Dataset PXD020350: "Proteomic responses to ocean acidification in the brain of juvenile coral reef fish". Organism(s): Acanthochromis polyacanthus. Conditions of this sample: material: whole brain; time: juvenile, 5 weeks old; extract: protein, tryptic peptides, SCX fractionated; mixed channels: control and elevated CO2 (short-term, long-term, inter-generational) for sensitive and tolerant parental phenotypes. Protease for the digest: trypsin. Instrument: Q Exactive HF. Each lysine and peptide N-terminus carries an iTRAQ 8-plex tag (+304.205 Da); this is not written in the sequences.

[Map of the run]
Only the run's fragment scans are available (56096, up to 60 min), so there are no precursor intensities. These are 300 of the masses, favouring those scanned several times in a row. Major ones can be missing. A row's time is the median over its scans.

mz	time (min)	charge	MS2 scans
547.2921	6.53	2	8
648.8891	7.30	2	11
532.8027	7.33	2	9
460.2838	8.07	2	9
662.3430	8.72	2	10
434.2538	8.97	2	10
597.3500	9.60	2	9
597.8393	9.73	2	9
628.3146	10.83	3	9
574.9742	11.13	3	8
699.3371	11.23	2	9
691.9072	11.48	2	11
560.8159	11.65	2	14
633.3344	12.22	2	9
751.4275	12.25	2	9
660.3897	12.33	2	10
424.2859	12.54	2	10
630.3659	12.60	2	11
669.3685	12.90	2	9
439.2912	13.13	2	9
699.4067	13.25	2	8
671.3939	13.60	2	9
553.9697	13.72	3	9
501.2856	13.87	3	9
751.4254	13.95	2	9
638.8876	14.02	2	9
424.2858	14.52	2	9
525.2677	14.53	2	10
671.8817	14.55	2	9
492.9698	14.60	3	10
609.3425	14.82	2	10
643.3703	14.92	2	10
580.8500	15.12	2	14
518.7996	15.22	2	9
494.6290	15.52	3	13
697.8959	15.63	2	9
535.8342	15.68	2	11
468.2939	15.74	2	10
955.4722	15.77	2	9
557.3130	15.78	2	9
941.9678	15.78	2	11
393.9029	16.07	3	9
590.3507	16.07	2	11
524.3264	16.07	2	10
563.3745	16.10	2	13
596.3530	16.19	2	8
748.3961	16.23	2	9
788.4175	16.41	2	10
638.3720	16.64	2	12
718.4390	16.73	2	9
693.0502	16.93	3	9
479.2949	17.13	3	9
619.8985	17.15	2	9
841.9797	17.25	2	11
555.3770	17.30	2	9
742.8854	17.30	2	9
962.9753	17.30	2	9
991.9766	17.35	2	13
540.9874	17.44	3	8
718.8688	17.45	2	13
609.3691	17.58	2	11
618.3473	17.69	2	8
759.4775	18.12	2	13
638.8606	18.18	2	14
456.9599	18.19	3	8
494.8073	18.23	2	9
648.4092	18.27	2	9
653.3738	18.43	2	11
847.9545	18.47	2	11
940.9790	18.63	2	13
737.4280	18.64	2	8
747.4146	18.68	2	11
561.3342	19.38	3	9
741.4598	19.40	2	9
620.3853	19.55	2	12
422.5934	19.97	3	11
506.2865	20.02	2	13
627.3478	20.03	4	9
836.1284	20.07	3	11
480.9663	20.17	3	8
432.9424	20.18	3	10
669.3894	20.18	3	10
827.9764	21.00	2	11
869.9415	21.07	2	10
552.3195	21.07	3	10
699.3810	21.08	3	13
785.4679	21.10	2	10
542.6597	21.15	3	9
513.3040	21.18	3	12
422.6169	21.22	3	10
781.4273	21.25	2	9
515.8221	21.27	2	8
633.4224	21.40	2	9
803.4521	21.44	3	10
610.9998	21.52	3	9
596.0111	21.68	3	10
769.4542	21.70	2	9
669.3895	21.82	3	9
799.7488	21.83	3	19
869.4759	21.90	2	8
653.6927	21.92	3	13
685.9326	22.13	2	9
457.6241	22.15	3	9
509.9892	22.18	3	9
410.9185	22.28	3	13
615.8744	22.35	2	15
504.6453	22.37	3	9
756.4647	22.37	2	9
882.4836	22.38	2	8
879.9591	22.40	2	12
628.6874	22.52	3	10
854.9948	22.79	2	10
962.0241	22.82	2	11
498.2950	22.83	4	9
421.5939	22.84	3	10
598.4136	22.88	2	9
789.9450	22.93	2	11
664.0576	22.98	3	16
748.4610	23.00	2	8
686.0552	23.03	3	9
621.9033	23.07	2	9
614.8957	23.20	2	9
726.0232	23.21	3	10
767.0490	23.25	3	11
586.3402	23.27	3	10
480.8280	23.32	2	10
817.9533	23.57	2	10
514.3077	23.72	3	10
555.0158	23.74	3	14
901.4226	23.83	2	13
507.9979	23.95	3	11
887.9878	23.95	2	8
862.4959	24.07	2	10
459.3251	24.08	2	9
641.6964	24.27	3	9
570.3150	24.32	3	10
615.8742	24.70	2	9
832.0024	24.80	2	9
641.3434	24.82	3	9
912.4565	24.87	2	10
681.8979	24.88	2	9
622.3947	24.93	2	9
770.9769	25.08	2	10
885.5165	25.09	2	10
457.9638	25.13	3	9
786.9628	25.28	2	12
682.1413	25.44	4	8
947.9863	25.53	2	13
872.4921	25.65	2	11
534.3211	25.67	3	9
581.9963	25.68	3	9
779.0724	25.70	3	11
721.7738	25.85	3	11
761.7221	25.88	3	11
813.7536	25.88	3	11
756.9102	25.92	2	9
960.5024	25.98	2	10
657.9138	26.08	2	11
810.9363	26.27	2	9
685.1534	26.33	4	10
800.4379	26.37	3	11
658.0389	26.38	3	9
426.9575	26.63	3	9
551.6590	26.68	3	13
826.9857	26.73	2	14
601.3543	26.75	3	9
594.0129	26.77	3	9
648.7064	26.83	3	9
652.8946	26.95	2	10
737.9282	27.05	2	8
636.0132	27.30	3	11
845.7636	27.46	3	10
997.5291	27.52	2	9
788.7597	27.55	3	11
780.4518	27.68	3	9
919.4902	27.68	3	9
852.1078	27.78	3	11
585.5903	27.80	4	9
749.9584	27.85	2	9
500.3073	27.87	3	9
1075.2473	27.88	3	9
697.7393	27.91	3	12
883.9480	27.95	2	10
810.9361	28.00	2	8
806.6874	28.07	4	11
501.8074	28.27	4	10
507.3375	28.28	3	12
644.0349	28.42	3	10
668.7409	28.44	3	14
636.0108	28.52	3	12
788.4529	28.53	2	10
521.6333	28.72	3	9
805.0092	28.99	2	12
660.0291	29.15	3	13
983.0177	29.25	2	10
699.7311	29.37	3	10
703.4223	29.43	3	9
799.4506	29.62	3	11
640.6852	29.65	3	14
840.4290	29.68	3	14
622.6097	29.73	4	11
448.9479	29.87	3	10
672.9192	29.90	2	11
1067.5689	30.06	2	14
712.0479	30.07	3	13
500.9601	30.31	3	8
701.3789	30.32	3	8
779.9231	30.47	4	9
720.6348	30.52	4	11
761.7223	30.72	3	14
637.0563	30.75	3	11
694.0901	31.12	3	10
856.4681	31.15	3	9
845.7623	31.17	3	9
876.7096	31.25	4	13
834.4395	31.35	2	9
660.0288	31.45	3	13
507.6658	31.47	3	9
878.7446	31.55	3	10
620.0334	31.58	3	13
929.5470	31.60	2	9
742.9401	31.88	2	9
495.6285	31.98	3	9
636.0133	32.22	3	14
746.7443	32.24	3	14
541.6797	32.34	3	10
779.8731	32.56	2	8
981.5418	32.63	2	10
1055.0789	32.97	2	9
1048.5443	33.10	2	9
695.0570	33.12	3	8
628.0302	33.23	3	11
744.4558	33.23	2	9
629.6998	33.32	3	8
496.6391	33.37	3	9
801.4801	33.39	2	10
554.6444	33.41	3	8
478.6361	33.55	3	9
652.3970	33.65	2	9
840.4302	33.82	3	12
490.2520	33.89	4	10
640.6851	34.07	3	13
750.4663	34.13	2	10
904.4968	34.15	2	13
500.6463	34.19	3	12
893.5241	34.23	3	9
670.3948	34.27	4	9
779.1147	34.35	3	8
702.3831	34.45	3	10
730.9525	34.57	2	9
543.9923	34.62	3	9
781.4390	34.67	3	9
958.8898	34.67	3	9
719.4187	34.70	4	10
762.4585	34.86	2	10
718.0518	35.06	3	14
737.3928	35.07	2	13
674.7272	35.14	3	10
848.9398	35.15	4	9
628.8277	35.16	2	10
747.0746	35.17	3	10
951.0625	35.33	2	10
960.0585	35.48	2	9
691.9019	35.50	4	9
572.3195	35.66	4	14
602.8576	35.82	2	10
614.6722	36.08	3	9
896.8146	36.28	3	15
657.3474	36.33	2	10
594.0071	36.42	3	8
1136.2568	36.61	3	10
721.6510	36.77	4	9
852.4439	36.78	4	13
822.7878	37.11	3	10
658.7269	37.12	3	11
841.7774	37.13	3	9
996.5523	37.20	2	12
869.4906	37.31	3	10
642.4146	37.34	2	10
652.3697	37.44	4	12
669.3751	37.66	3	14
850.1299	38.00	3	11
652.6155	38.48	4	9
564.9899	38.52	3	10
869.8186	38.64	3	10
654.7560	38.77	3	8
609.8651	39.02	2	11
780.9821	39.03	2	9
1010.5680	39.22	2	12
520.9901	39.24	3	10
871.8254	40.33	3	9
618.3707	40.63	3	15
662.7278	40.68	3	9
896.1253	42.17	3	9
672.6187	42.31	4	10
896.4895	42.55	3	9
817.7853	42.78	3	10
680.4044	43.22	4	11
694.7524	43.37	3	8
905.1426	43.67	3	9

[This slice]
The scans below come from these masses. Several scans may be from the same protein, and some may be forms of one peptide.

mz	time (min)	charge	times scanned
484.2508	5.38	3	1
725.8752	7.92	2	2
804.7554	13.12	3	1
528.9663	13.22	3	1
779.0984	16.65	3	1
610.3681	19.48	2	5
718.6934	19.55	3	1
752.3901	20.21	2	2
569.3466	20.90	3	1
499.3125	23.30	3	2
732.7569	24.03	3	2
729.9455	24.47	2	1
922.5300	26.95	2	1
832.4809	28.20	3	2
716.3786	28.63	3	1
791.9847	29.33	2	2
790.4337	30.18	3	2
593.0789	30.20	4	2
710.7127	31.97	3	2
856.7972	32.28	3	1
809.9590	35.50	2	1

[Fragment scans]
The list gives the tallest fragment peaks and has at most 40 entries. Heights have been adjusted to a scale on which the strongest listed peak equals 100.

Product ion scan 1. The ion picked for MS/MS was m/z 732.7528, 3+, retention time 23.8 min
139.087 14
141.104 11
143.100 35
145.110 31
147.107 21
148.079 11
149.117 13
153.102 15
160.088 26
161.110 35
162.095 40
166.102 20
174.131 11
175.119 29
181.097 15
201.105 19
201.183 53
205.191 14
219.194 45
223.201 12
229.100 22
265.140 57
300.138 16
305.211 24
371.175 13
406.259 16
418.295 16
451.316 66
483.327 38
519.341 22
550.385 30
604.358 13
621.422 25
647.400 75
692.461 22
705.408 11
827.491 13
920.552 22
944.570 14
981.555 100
Annotated peaks:
ion	m/z
y1	451.316
y2	550.385
y3	621.422
y4	692.461
y6	920.552
b1	406.259
b2	519.341
b3	647.400
b6	944.570
b5-H2O	827.491
int. PMA	300.138
int. PMAA	371.175
intact tag	305.211
Proposed peptide: TIQPTVTSGSPMAAVK
Estimated probability: 0.99

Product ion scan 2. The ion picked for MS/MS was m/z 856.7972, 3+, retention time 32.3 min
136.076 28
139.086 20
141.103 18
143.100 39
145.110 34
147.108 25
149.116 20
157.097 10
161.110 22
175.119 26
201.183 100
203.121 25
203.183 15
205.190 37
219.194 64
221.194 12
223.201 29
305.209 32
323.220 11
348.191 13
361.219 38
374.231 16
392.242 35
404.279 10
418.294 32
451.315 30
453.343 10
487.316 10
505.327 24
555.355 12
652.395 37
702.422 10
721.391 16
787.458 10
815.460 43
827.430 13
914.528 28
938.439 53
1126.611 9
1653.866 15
Annotated peaks:
ion	m/z
y1	175.119
y3	361.219
y8	938.439
y10 2+	721.391
y12	1653.866
y12 2+	827.430
b1	392.242
b2	505.327
b3	652.395
b4	815.460
b5	914.528
b7	1126.611
b2-H2O	487.316
immonium Y	136.076
Proposed peptide: SIFYVPDAKPSMFDVSR at M+1
Estimated probability: 0.99

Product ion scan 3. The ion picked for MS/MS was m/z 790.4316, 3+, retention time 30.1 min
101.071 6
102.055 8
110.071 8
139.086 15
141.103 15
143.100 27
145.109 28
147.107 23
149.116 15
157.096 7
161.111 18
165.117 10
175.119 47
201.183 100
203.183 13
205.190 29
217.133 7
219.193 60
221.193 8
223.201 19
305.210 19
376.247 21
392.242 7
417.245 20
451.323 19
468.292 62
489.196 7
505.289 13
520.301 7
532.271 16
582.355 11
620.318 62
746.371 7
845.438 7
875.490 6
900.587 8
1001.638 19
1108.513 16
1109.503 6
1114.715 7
Annotated peaks:
ion	m/z
y1	175.119
y4	468.292
y5	900.587
y6	1001.638
y7	1114.715
y12 2+	875.490
b1	376.247
b2	505.289
b3	620.318
b7	1108.513
int. EDPF	489.196
immonium E	102.055
intact tag	305.210
Proposed peptide: AEDPFEDFITKPPVR
Estimated probability: 0.90

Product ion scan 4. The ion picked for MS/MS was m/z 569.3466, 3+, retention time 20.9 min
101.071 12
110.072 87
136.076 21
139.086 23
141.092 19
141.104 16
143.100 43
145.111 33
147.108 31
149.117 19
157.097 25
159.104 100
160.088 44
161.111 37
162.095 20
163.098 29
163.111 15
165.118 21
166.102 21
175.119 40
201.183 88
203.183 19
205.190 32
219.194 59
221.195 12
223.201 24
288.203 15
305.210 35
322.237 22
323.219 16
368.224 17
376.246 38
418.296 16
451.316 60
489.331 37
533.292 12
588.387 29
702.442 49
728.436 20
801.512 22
Annotated peaks:
ion	m/z
y1	451.316
b1	376.246
b2	489.331
b4	702.442
b5	801.512
y4-CH4SO	728.436
immonium H	110.072
intact tag	305.210
Proposed peptide: AIVNVIGM(+15.99)HK
Estimated probability: 0.99

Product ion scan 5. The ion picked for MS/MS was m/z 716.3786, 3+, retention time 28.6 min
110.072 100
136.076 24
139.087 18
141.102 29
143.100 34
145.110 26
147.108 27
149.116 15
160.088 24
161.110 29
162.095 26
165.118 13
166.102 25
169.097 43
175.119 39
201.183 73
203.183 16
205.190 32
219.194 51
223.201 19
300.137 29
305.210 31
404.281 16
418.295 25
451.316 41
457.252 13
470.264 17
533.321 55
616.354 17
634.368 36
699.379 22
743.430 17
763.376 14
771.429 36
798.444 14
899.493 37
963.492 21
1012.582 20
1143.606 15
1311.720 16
Annotated peaks:
ion	m/z
y1	175.119
y7	763.376
y9	963.492
b1	418.295
b2	533.321
b3	634.368
b4	771.429
b6 2+	470.264
y5-CH4SO	457.252
y7-CH4SO	699.379
y8-CH4SO	798.444
y9-CH4SO	899.493
y10-CH4SO	1012.582
b3-H2O	616.354
a4	743.430
int. PAM	300.137
immonium H	110.072
intact tag	305.210
Proposed peptide: LDTHPAMITVLEM(+15.99)GAAR at M+1
Estimated probability: 0.99

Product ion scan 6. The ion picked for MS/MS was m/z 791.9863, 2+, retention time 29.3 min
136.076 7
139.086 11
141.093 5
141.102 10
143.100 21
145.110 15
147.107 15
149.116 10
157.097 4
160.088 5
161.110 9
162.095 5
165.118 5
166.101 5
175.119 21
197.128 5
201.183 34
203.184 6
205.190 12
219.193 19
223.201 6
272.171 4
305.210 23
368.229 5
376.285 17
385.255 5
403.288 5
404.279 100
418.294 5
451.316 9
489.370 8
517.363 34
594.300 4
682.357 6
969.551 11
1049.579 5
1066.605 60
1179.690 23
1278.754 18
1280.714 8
Annotated peaks:
ion	m/z
y1	175.119
y3	385.255
y9	969.551
y10	1066.605
y11	1179.690
b1	404.279
b2	517.363
y3-NH3	368.229
y10-NH3	1049.579
a1	376.285
a2	489.370
int. VP	197.128
immonium Y	136.076
intact tag	305.210
Proposed peptide: VLPPPAGYVPIR
Estimated probability: 0.90

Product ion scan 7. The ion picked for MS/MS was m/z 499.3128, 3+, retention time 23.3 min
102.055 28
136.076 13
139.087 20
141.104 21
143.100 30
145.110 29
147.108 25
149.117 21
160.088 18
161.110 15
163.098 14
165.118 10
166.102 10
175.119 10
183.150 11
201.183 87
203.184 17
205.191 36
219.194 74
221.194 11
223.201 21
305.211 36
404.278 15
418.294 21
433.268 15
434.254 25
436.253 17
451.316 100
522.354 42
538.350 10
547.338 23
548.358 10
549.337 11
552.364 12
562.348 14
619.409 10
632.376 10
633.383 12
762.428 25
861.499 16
Annotated peaks:
ion	m/z
y1	451.316
y2	522.354
b1	434.254
b2	547.338
b5	861.499
immonium E	102.055
intact tag	305.211
Proposed peptide: EIISNLAK
Estimated probability: 0.80

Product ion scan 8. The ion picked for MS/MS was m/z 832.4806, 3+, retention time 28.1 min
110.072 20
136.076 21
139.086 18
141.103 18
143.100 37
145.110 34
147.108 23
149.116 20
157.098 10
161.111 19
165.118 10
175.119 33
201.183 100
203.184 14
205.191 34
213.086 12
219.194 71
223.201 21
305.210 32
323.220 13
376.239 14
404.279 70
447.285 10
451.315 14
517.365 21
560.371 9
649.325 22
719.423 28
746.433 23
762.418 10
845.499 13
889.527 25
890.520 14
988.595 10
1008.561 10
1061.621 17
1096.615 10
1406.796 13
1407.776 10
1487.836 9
Annotated peaks:
ion	m/z
y1	175.119
y6	649.325
y7	762.418
y10	1406.796
b1	404.279
b2	517.365
b4	719.423
b6	889.527
b7	988.595
b15 2+	1061.621
intact tag	305.210
Proposed peptide: VLSDLGVTPDKISSTAQR
Estimated probability: 0.99
Probable second peptide in the scan: AALADVYPDLTPEEVKR (3+, m/z 832.47): b2 447.285, b3 560.371, b5 746.433, b6 845.499, b7 1008.561, y10 1487.836

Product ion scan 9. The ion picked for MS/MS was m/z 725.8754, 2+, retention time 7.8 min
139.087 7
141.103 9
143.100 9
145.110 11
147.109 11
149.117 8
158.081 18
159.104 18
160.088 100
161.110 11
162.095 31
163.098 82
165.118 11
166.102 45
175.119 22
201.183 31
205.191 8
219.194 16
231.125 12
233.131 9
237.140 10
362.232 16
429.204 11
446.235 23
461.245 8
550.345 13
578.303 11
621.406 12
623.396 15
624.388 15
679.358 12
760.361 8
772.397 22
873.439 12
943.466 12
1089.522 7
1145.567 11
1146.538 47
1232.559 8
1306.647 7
Annotated peaks:
ion	m/z
y1	175.119
y4	446.235
y8	772.397
y9	873.439
y11	1089.522
b1	362.232
b3	578.303
b4	679.358
y4-NH3	429.204
Proposed peptide: GSETPGATPSSR
Estimated probability: 0.90

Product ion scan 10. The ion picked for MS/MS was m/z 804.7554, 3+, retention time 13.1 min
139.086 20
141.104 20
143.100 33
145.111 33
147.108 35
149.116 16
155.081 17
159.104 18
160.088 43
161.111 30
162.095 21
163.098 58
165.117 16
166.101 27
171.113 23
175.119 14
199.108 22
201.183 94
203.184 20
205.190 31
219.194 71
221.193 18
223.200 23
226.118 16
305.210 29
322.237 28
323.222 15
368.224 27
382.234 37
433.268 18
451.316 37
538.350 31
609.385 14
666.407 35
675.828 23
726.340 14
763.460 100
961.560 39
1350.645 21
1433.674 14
Annotated peaks:
ion	m/z
y1	451.316
y2	538.350
y3	609.385
y4	666.407
y5	763.460
y5 2+	382.234
y7	961.560
b10	1350.645
b10 2+	675.828
b11 2+	726.340
b11-H2O	1433.674
int. PGA	226.118
intact tag	305.210
Proposed peptide: TDRGDESVGETPTPGASK
Estimated probability: 0.90

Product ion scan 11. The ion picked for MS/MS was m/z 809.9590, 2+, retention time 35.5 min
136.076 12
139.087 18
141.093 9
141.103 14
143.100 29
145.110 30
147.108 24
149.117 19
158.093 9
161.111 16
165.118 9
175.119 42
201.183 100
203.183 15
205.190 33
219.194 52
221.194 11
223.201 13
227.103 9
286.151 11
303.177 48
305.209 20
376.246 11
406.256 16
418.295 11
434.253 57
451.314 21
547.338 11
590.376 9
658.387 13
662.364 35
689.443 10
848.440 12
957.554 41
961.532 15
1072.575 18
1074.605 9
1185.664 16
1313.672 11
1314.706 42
Annotated peaks:
ion	m/z
y1	175.119
y2	303.177
y5	658.387
y7	957.554
y8	1072.575
y9	1185.664
b1	434.253
b2	547.338
b3	662.364
b4	848.440
b5	961.532
b6	1074.605
y1-NH3	158.093
y2-NH3	286.151
a1	406.256
intact tag	305.209
Proposed peptide: EIDWILLEQR
Estimated probability: 0.99

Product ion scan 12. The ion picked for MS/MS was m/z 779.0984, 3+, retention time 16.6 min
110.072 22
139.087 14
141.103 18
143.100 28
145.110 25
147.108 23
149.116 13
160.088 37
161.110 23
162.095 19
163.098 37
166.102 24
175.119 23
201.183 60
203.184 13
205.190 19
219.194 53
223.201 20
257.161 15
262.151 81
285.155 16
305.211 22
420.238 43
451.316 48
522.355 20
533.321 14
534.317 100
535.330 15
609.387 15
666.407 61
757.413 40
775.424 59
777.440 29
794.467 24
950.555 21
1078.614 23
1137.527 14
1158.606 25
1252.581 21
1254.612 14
Annotated peaks:
ion	m/z
y1	451.316
y2	522.355
y3	609.387
y4	666.407
y5	794.467
y7	950.555
y9	1078.614
b3	534.317
b6	775.424
b11	1158.606
y5-NH3	777.440
b6-H2O	757.413
int. GVQ	285.155
intact tag	305.211
Proposed peptide: TGAPGSPGTGAVGAGVQGSAK
Estimated probability: 0.99

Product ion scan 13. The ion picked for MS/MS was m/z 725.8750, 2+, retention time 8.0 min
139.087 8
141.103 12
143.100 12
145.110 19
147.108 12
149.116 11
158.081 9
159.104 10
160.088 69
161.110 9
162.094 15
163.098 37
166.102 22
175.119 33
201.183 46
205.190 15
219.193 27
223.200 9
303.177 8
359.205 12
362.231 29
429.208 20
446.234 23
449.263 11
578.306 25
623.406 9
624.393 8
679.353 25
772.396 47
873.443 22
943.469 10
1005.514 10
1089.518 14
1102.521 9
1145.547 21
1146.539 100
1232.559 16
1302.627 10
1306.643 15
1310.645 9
Same precursor as scan 9 and at about the same time. The peaks in common include scan 9's b1, b3, b4, y1, y4, y8, y9 and y11.
Annotated peaks:
ion	m/z
y1	175.119
y4	446.234
y8	772.396
y9	873.443
y11	1089.518
b1	362.231
b2	449.263
b3	578.306
b4	679.353
b8	1005.514
y4-NH3	429.208
Proposed peptide: GSETPGATPSSR
Estimated probability: 0.99

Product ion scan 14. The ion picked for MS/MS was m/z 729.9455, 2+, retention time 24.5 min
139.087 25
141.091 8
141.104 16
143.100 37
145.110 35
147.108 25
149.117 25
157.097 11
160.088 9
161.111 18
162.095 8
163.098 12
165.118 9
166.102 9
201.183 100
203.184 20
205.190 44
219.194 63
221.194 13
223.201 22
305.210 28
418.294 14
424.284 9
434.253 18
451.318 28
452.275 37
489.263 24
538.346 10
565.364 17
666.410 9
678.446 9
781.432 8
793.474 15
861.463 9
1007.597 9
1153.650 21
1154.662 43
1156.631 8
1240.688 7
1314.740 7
Annotated peaks:
ion	m/z
y1	451.318
y2	538.346
y3	666.410
y4	781.432
y6	1007.597
b1	452.275
b2	565.364
b3	678.446
b4	793.474
a1	424.284
intact tag	305.210
Proposed peptide: FLLDQSK
Estimated probability: 0.90

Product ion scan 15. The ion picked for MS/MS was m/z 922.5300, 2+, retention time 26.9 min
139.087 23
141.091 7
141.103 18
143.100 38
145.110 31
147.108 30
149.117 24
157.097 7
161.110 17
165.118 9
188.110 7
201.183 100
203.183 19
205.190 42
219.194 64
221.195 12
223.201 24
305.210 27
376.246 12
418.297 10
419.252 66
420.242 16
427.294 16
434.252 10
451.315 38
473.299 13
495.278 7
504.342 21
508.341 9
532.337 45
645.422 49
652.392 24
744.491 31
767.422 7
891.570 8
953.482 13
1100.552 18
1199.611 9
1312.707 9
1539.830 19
Annotated peaks:
ion	m/z
y1	451.315
y2	508.341
y4	652.392
y5	767.422
y7	953.482
y8	1100.552
y9	1199.611
y10	1312.707
b1	419.252
b2	532.337
b3	645.422
b4	744.491
b5	891.570
a2	504.342
intact tag	305.210
Proposed peptide: NILVFGEDGSGK
Estimated probability: 0.90

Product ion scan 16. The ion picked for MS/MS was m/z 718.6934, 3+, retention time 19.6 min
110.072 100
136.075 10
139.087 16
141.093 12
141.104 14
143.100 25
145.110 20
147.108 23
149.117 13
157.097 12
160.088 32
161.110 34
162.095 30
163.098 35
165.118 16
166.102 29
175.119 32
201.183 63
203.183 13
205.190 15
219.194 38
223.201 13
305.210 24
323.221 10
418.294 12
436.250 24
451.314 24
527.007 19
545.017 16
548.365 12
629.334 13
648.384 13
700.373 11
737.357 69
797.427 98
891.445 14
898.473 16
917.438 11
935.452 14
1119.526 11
Annotated peaks:
ion	m/z
y1	175.119
y7	629.334
y8	700.373
y9	797.427
y10	898.473
b1	436.250
b3	737.357
b5	935.452
b7	1119.526
b5-H2O	917.438
immonium H	110.072
intact tag	305.210
Proposed peptide: MWDPTPSHTPAGAATPGR
Estimated probability: 0.99

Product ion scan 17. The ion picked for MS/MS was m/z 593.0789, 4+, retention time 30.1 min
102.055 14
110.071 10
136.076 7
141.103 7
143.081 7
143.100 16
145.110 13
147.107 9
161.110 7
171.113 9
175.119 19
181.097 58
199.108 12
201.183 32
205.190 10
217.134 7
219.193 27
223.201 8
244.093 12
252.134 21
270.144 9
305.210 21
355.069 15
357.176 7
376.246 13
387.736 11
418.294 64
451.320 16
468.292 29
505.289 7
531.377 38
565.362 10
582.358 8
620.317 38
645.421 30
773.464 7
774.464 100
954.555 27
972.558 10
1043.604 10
The same neutral mass as scan 3, at another charge and at about the same time. The peaks in common include that scan's b1, b2, b3, y1 and y4.
Annotated peaks:
ion	m/z
y1	175.119
y4	468.292
b1	376.246
b2	505.289
b3	620.317
immonium E	102.055
intact tag	305.210
Proposed peptide: AEDPFEDFITKPPVR
Estimated probability: 0.90

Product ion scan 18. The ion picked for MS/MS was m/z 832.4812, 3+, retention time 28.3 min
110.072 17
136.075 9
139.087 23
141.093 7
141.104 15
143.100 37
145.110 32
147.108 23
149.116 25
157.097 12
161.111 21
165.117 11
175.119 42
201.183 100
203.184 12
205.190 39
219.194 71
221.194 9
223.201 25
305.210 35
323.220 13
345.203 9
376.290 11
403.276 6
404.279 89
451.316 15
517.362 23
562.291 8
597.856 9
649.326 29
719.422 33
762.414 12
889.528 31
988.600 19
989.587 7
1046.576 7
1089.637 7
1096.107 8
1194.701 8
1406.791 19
Same precursor as scan 8 and at about the same time. Shared peaks include that scan's b2, b4, b6, b7, y1, y6, y7 and y10.
Annotated peaks:
ion	m/z
y1	175.119
y5	562.291
y6	649.326
y7	762.414
y8	1194.701
y8 2+	597.856
y10	1406.791
y17 2+	1046.576
b1	404.279
b2	517.362
b4	719.422
b6	889.528
b7	988.600
b8	1089.637
a1	376.290
intact tag	305.210
Proposed peptide: VLSDLGVTPDKISSTAQR
Estimated probability: 0.99

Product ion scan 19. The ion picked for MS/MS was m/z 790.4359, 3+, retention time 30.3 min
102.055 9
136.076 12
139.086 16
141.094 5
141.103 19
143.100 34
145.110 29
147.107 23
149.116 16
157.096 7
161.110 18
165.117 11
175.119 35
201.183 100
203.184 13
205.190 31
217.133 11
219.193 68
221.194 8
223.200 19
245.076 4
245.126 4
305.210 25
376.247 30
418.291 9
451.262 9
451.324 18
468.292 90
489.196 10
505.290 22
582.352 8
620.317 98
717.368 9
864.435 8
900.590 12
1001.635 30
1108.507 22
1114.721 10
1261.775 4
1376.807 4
Same neutral mass as scan 17, in a different charge state and at about the same time. Recurring here: scan 17's b1, b2, b3, y1 and y4.
Annotated peaks:
ion	m/z
y1	175.119
y4	468.292
y5	900.590
y6	1001.635
y7	1114.721
y8	1261.775
y9	1376.807
b1	376.247
b2	505.290
b3	620.317
b4	717.368
b5	864.435
b7	1108.507
y4-NH3	451.262
int. PF-CO	217.133
int. ED	245.076
int. PF	245.126
int. EDPF	489.196
immonium E	102.055
intact tag	305.210
Proposed peptide: AEDPFEDFITKPPVR
Estimated probability: 0.99

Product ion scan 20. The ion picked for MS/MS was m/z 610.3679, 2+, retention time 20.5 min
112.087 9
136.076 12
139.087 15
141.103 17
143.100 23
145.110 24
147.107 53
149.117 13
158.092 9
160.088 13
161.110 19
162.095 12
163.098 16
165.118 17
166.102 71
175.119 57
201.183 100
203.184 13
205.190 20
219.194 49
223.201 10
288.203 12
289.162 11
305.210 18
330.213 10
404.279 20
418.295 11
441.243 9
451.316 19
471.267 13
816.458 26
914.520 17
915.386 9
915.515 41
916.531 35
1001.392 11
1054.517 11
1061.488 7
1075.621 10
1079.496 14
Annotated peaks:
ion	m/z
y1	175.119
y8	816.458
b1	404.279
y1-NH3	158.092
immonium R-NH3	112.087
intact tag	305.210
Proposed peptide: VGAAEIISR
Estimated probability: 0.85

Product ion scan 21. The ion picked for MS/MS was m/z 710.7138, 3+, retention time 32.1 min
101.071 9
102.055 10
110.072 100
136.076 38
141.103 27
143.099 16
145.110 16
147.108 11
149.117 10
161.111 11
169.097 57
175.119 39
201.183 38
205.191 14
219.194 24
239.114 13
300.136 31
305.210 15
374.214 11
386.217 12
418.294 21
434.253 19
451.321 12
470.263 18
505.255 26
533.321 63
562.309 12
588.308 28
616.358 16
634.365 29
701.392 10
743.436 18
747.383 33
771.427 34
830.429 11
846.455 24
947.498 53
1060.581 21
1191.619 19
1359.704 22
Annotated peaks:
ion	m/z
y1	175.119
y4	374.214
y5	505.255
y7	747.383
y8	846.455
y9	947.498
y10	1060.581
y11	1191.619
y13	1359.704
b1	418.294
b2	533.321
b3	634.365
b4	771.427
b4 2+	386.217
b6 2+	470.263
b3-H2O	616.358
a4	743.436
int. PA-CO	141.103
int. PA	169.097
int. TH	239.114
int. PAM	300.136
immonium E	102.055
immonium H	110.072
intact tag	305.210
Proposed peptide: LDTHPAMITVLEMGAAR
Estimated probability: 0.99

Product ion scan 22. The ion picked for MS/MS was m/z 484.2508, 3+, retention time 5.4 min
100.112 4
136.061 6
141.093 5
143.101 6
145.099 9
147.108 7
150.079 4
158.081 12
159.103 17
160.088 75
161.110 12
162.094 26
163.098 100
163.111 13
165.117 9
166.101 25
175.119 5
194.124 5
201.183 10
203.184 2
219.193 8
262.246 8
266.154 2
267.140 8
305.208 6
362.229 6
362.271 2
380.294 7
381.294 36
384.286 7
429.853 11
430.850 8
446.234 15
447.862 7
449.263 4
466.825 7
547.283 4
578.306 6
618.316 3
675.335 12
The same neutral mass as scan 13, at another charge, but 3 min earlier. Recurring here: that scan's b1, b2, b3, y1 and y4.
Annotated peaks:
ion	m/z
y1	175.119
y4	446.234
y5	547.283
y6	618.316
y7	675.335
b1	362.229
b2	449.263
b3	578.306
Proposed peptide: GSETPGATPSSR
Estimated probability: 0.90

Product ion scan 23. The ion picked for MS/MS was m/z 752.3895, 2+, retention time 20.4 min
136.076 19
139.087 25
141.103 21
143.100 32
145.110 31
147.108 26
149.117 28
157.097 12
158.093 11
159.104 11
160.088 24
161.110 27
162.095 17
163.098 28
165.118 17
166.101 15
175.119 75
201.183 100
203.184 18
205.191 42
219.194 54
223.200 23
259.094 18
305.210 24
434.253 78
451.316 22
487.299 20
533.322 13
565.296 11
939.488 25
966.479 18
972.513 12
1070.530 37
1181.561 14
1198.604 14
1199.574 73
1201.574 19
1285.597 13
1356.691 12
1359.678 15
Annotated peaks:
ion	m/z
y1	175.119
y9	939.488
y10	1070.530
b1	434.253
b2	565.296
b7	966.479
y1-NH3	158.093
immonium Y	136.076
intact tag	305.210
Proposed peptide: EMGSSVALYSR
Estimated probability: 0.90

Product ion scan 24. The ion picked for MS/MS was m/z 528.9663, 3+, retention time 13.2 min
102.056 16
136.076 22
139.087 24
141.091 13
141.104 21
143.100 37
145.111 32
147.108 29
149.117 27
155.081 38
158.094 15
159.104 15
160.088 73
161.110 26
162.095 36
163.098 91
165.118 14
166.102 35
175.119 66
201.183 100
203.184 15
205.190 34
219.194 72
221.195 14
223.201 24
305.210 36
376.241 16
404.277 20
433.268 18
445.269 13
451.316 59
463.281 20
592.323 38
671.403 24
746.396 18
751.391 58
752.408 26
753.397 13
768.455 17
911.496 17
Annotated peaks:
ion	m/z
y1	451.316
y3	671.403
y4	768.455
b2	463.281
b3	592.323
b5	746.396
b2-H2O	445.269
immonium E	102.056
immonium Y	136.076
intact tag	305.210
Proposed peptide: SAEPGAPGYK
Estimated probability: 0.99

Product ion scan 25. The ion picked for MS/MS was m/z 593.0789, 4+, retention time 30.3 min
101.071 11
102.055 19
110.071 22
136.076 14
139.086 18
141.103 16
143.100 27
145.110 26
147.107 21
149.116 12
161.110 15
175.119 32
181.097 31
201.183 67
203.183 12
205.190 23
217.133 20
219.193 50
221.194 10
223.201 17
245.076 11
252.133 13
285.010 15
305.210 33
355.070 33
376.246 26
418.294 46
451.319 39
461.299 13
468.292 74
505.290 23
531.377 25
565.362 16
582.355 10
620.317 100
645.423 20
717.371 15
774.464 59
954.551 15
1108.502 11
Same precursor as scan 17 and at about the same time. Recurring here: scan 17's b1, b2, b3, y1 and y4.
Annotated peaks:
ion	m/z
y1	175.119
y4	468.292
b1	376.246
b2	505.290
b3	620.317
b4	717.371
b7	1108.502
immonium E	102.055
intact tag	305.210
Proposed peptide: AEDPFEDFITKPPVR
Estimated probability: 0.99

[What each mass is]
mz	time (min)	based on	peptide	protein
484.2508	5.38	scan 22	GSETPGATPSSR	Splicing factor 3B subunit 1 (A0A3Q1FSH8)
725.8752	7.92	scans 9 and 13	GSETPGATPSSR	Splicing factor 3B subunit 1 (A0A3Q1FSH8)
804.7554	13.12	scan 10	TDRGDESVGETPTPGASK	Splicing factor 3B subunit 1 (A0A3Q1FSH8)
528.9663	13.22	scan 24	SAEPGAPGYK	Heat shock protein 75 kDa, mitochondrial (A0A3Q1FBY8)
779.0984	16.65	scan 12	TGAPGSPGTGAVGAGVQGSAK	Dynein light intermediate chain (A0A3Q1GX19)
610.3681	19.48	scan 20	VGAAEIISR	Splicing factor 3B subunit 1 (A0A3Q1FSH8)
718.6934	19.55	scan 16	MWDPTPSHTPAGAATPGR	Splicing factor 3B subunit 1 (A0A3Q1FSH8)
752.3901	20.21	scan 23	EMGSSVALYSR	Heat shock protein 75 kDa, mitochondrial (A0A3Q1FBY8)
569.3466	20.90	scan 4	AIVNVIGM(+15.99)HK	Splicing factor 3B subunit 1 (A0A3Q1FSH8)
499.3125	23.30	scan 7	EIISNLAK (uncertain)	Splicing factor 3B subunit 1 (A0A3Q1FSH8), if the peptide is right
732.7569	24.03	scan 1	TIQPTVTSGSPMAAVK	Dynein light intermediate chain (A0A3Q1GX19)
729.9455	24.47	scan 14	FLLDQSK	Heat shock protein 75 kDa, mitochondrial (A0A3Q1FBY8)
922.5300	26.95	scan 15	NILVFGEDGSGK	Dynein light intermediate chain (A0A3Q1GX19)
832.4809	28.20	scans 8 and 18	VLSDLGVTPDKISSTAQR	Protein kinase C (A0A3Q1EB47)
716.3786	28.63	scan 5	LDTHPAMITVLEM(+15.99)GAAR at M+1	Heat shock protein 75 kDa, mitochondrial (A0A3Q1FBY8)
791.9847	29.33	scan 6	VLPPPAGYVPIR	Splicing factor 3B subunit 1 (A0A3Q1FSH8)
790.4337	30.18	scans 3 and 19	AEDPFEDFITKPPVR	Dynein light intermediate chain (A0A3Q1GX19)
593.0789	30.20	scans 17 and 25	AEDPFEDFITKPPVR	Dynein light intermediate chain (A0A3Q1GX19)
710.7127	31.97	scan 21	LDTHPAMITVLEMGAAR	Heat shock protein 75 kDa, mitochondrial (A0A3Q1FBY8)
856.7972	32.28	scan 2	SIFYVPDAKPSMFDVSR at M+1	Heat shock protein 75 kDa, mitochondrial (A0A3Q1FBY8)
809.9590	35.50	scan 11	EIDWILLEQR	Protein kinase C (A0A3Q1EB47)

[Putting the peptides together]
- Scans 1, 3, 12, 15, 17, 19 and 25: 4 peptides of Dynein light intermediate chain (A0A3Q1GX19). These scans cover residues 49-60, 323-337, 390-405 and 433-453 of its 492 residues.
- Scans 2, 5, 14, 21, 23 and 24: 5 peptides of Heat shock protein 75 kDa, mitochondrial (A0A3Q1FBY8). These scans cover residues 237-246, 357-384, 441-447 and 619-635 of its 720 residues.
- Scans 4, 6, 9, 10, 13, 16, 20 and 22: 6 peptides of Splicing factor 3B subunit 1 (A0A3Q1FSH8). These scans cover residues 253-282, 327-344, 425-436, 855-863 and 1010-1019 of its 1338 residues. Scan 7 may belong here too.
- Scans 8, 11 and 18: 2 peptides of Protein kinase C (A0A3Q1EB47). These scans cover residues 304-321 and 677-686 of its 745 residues.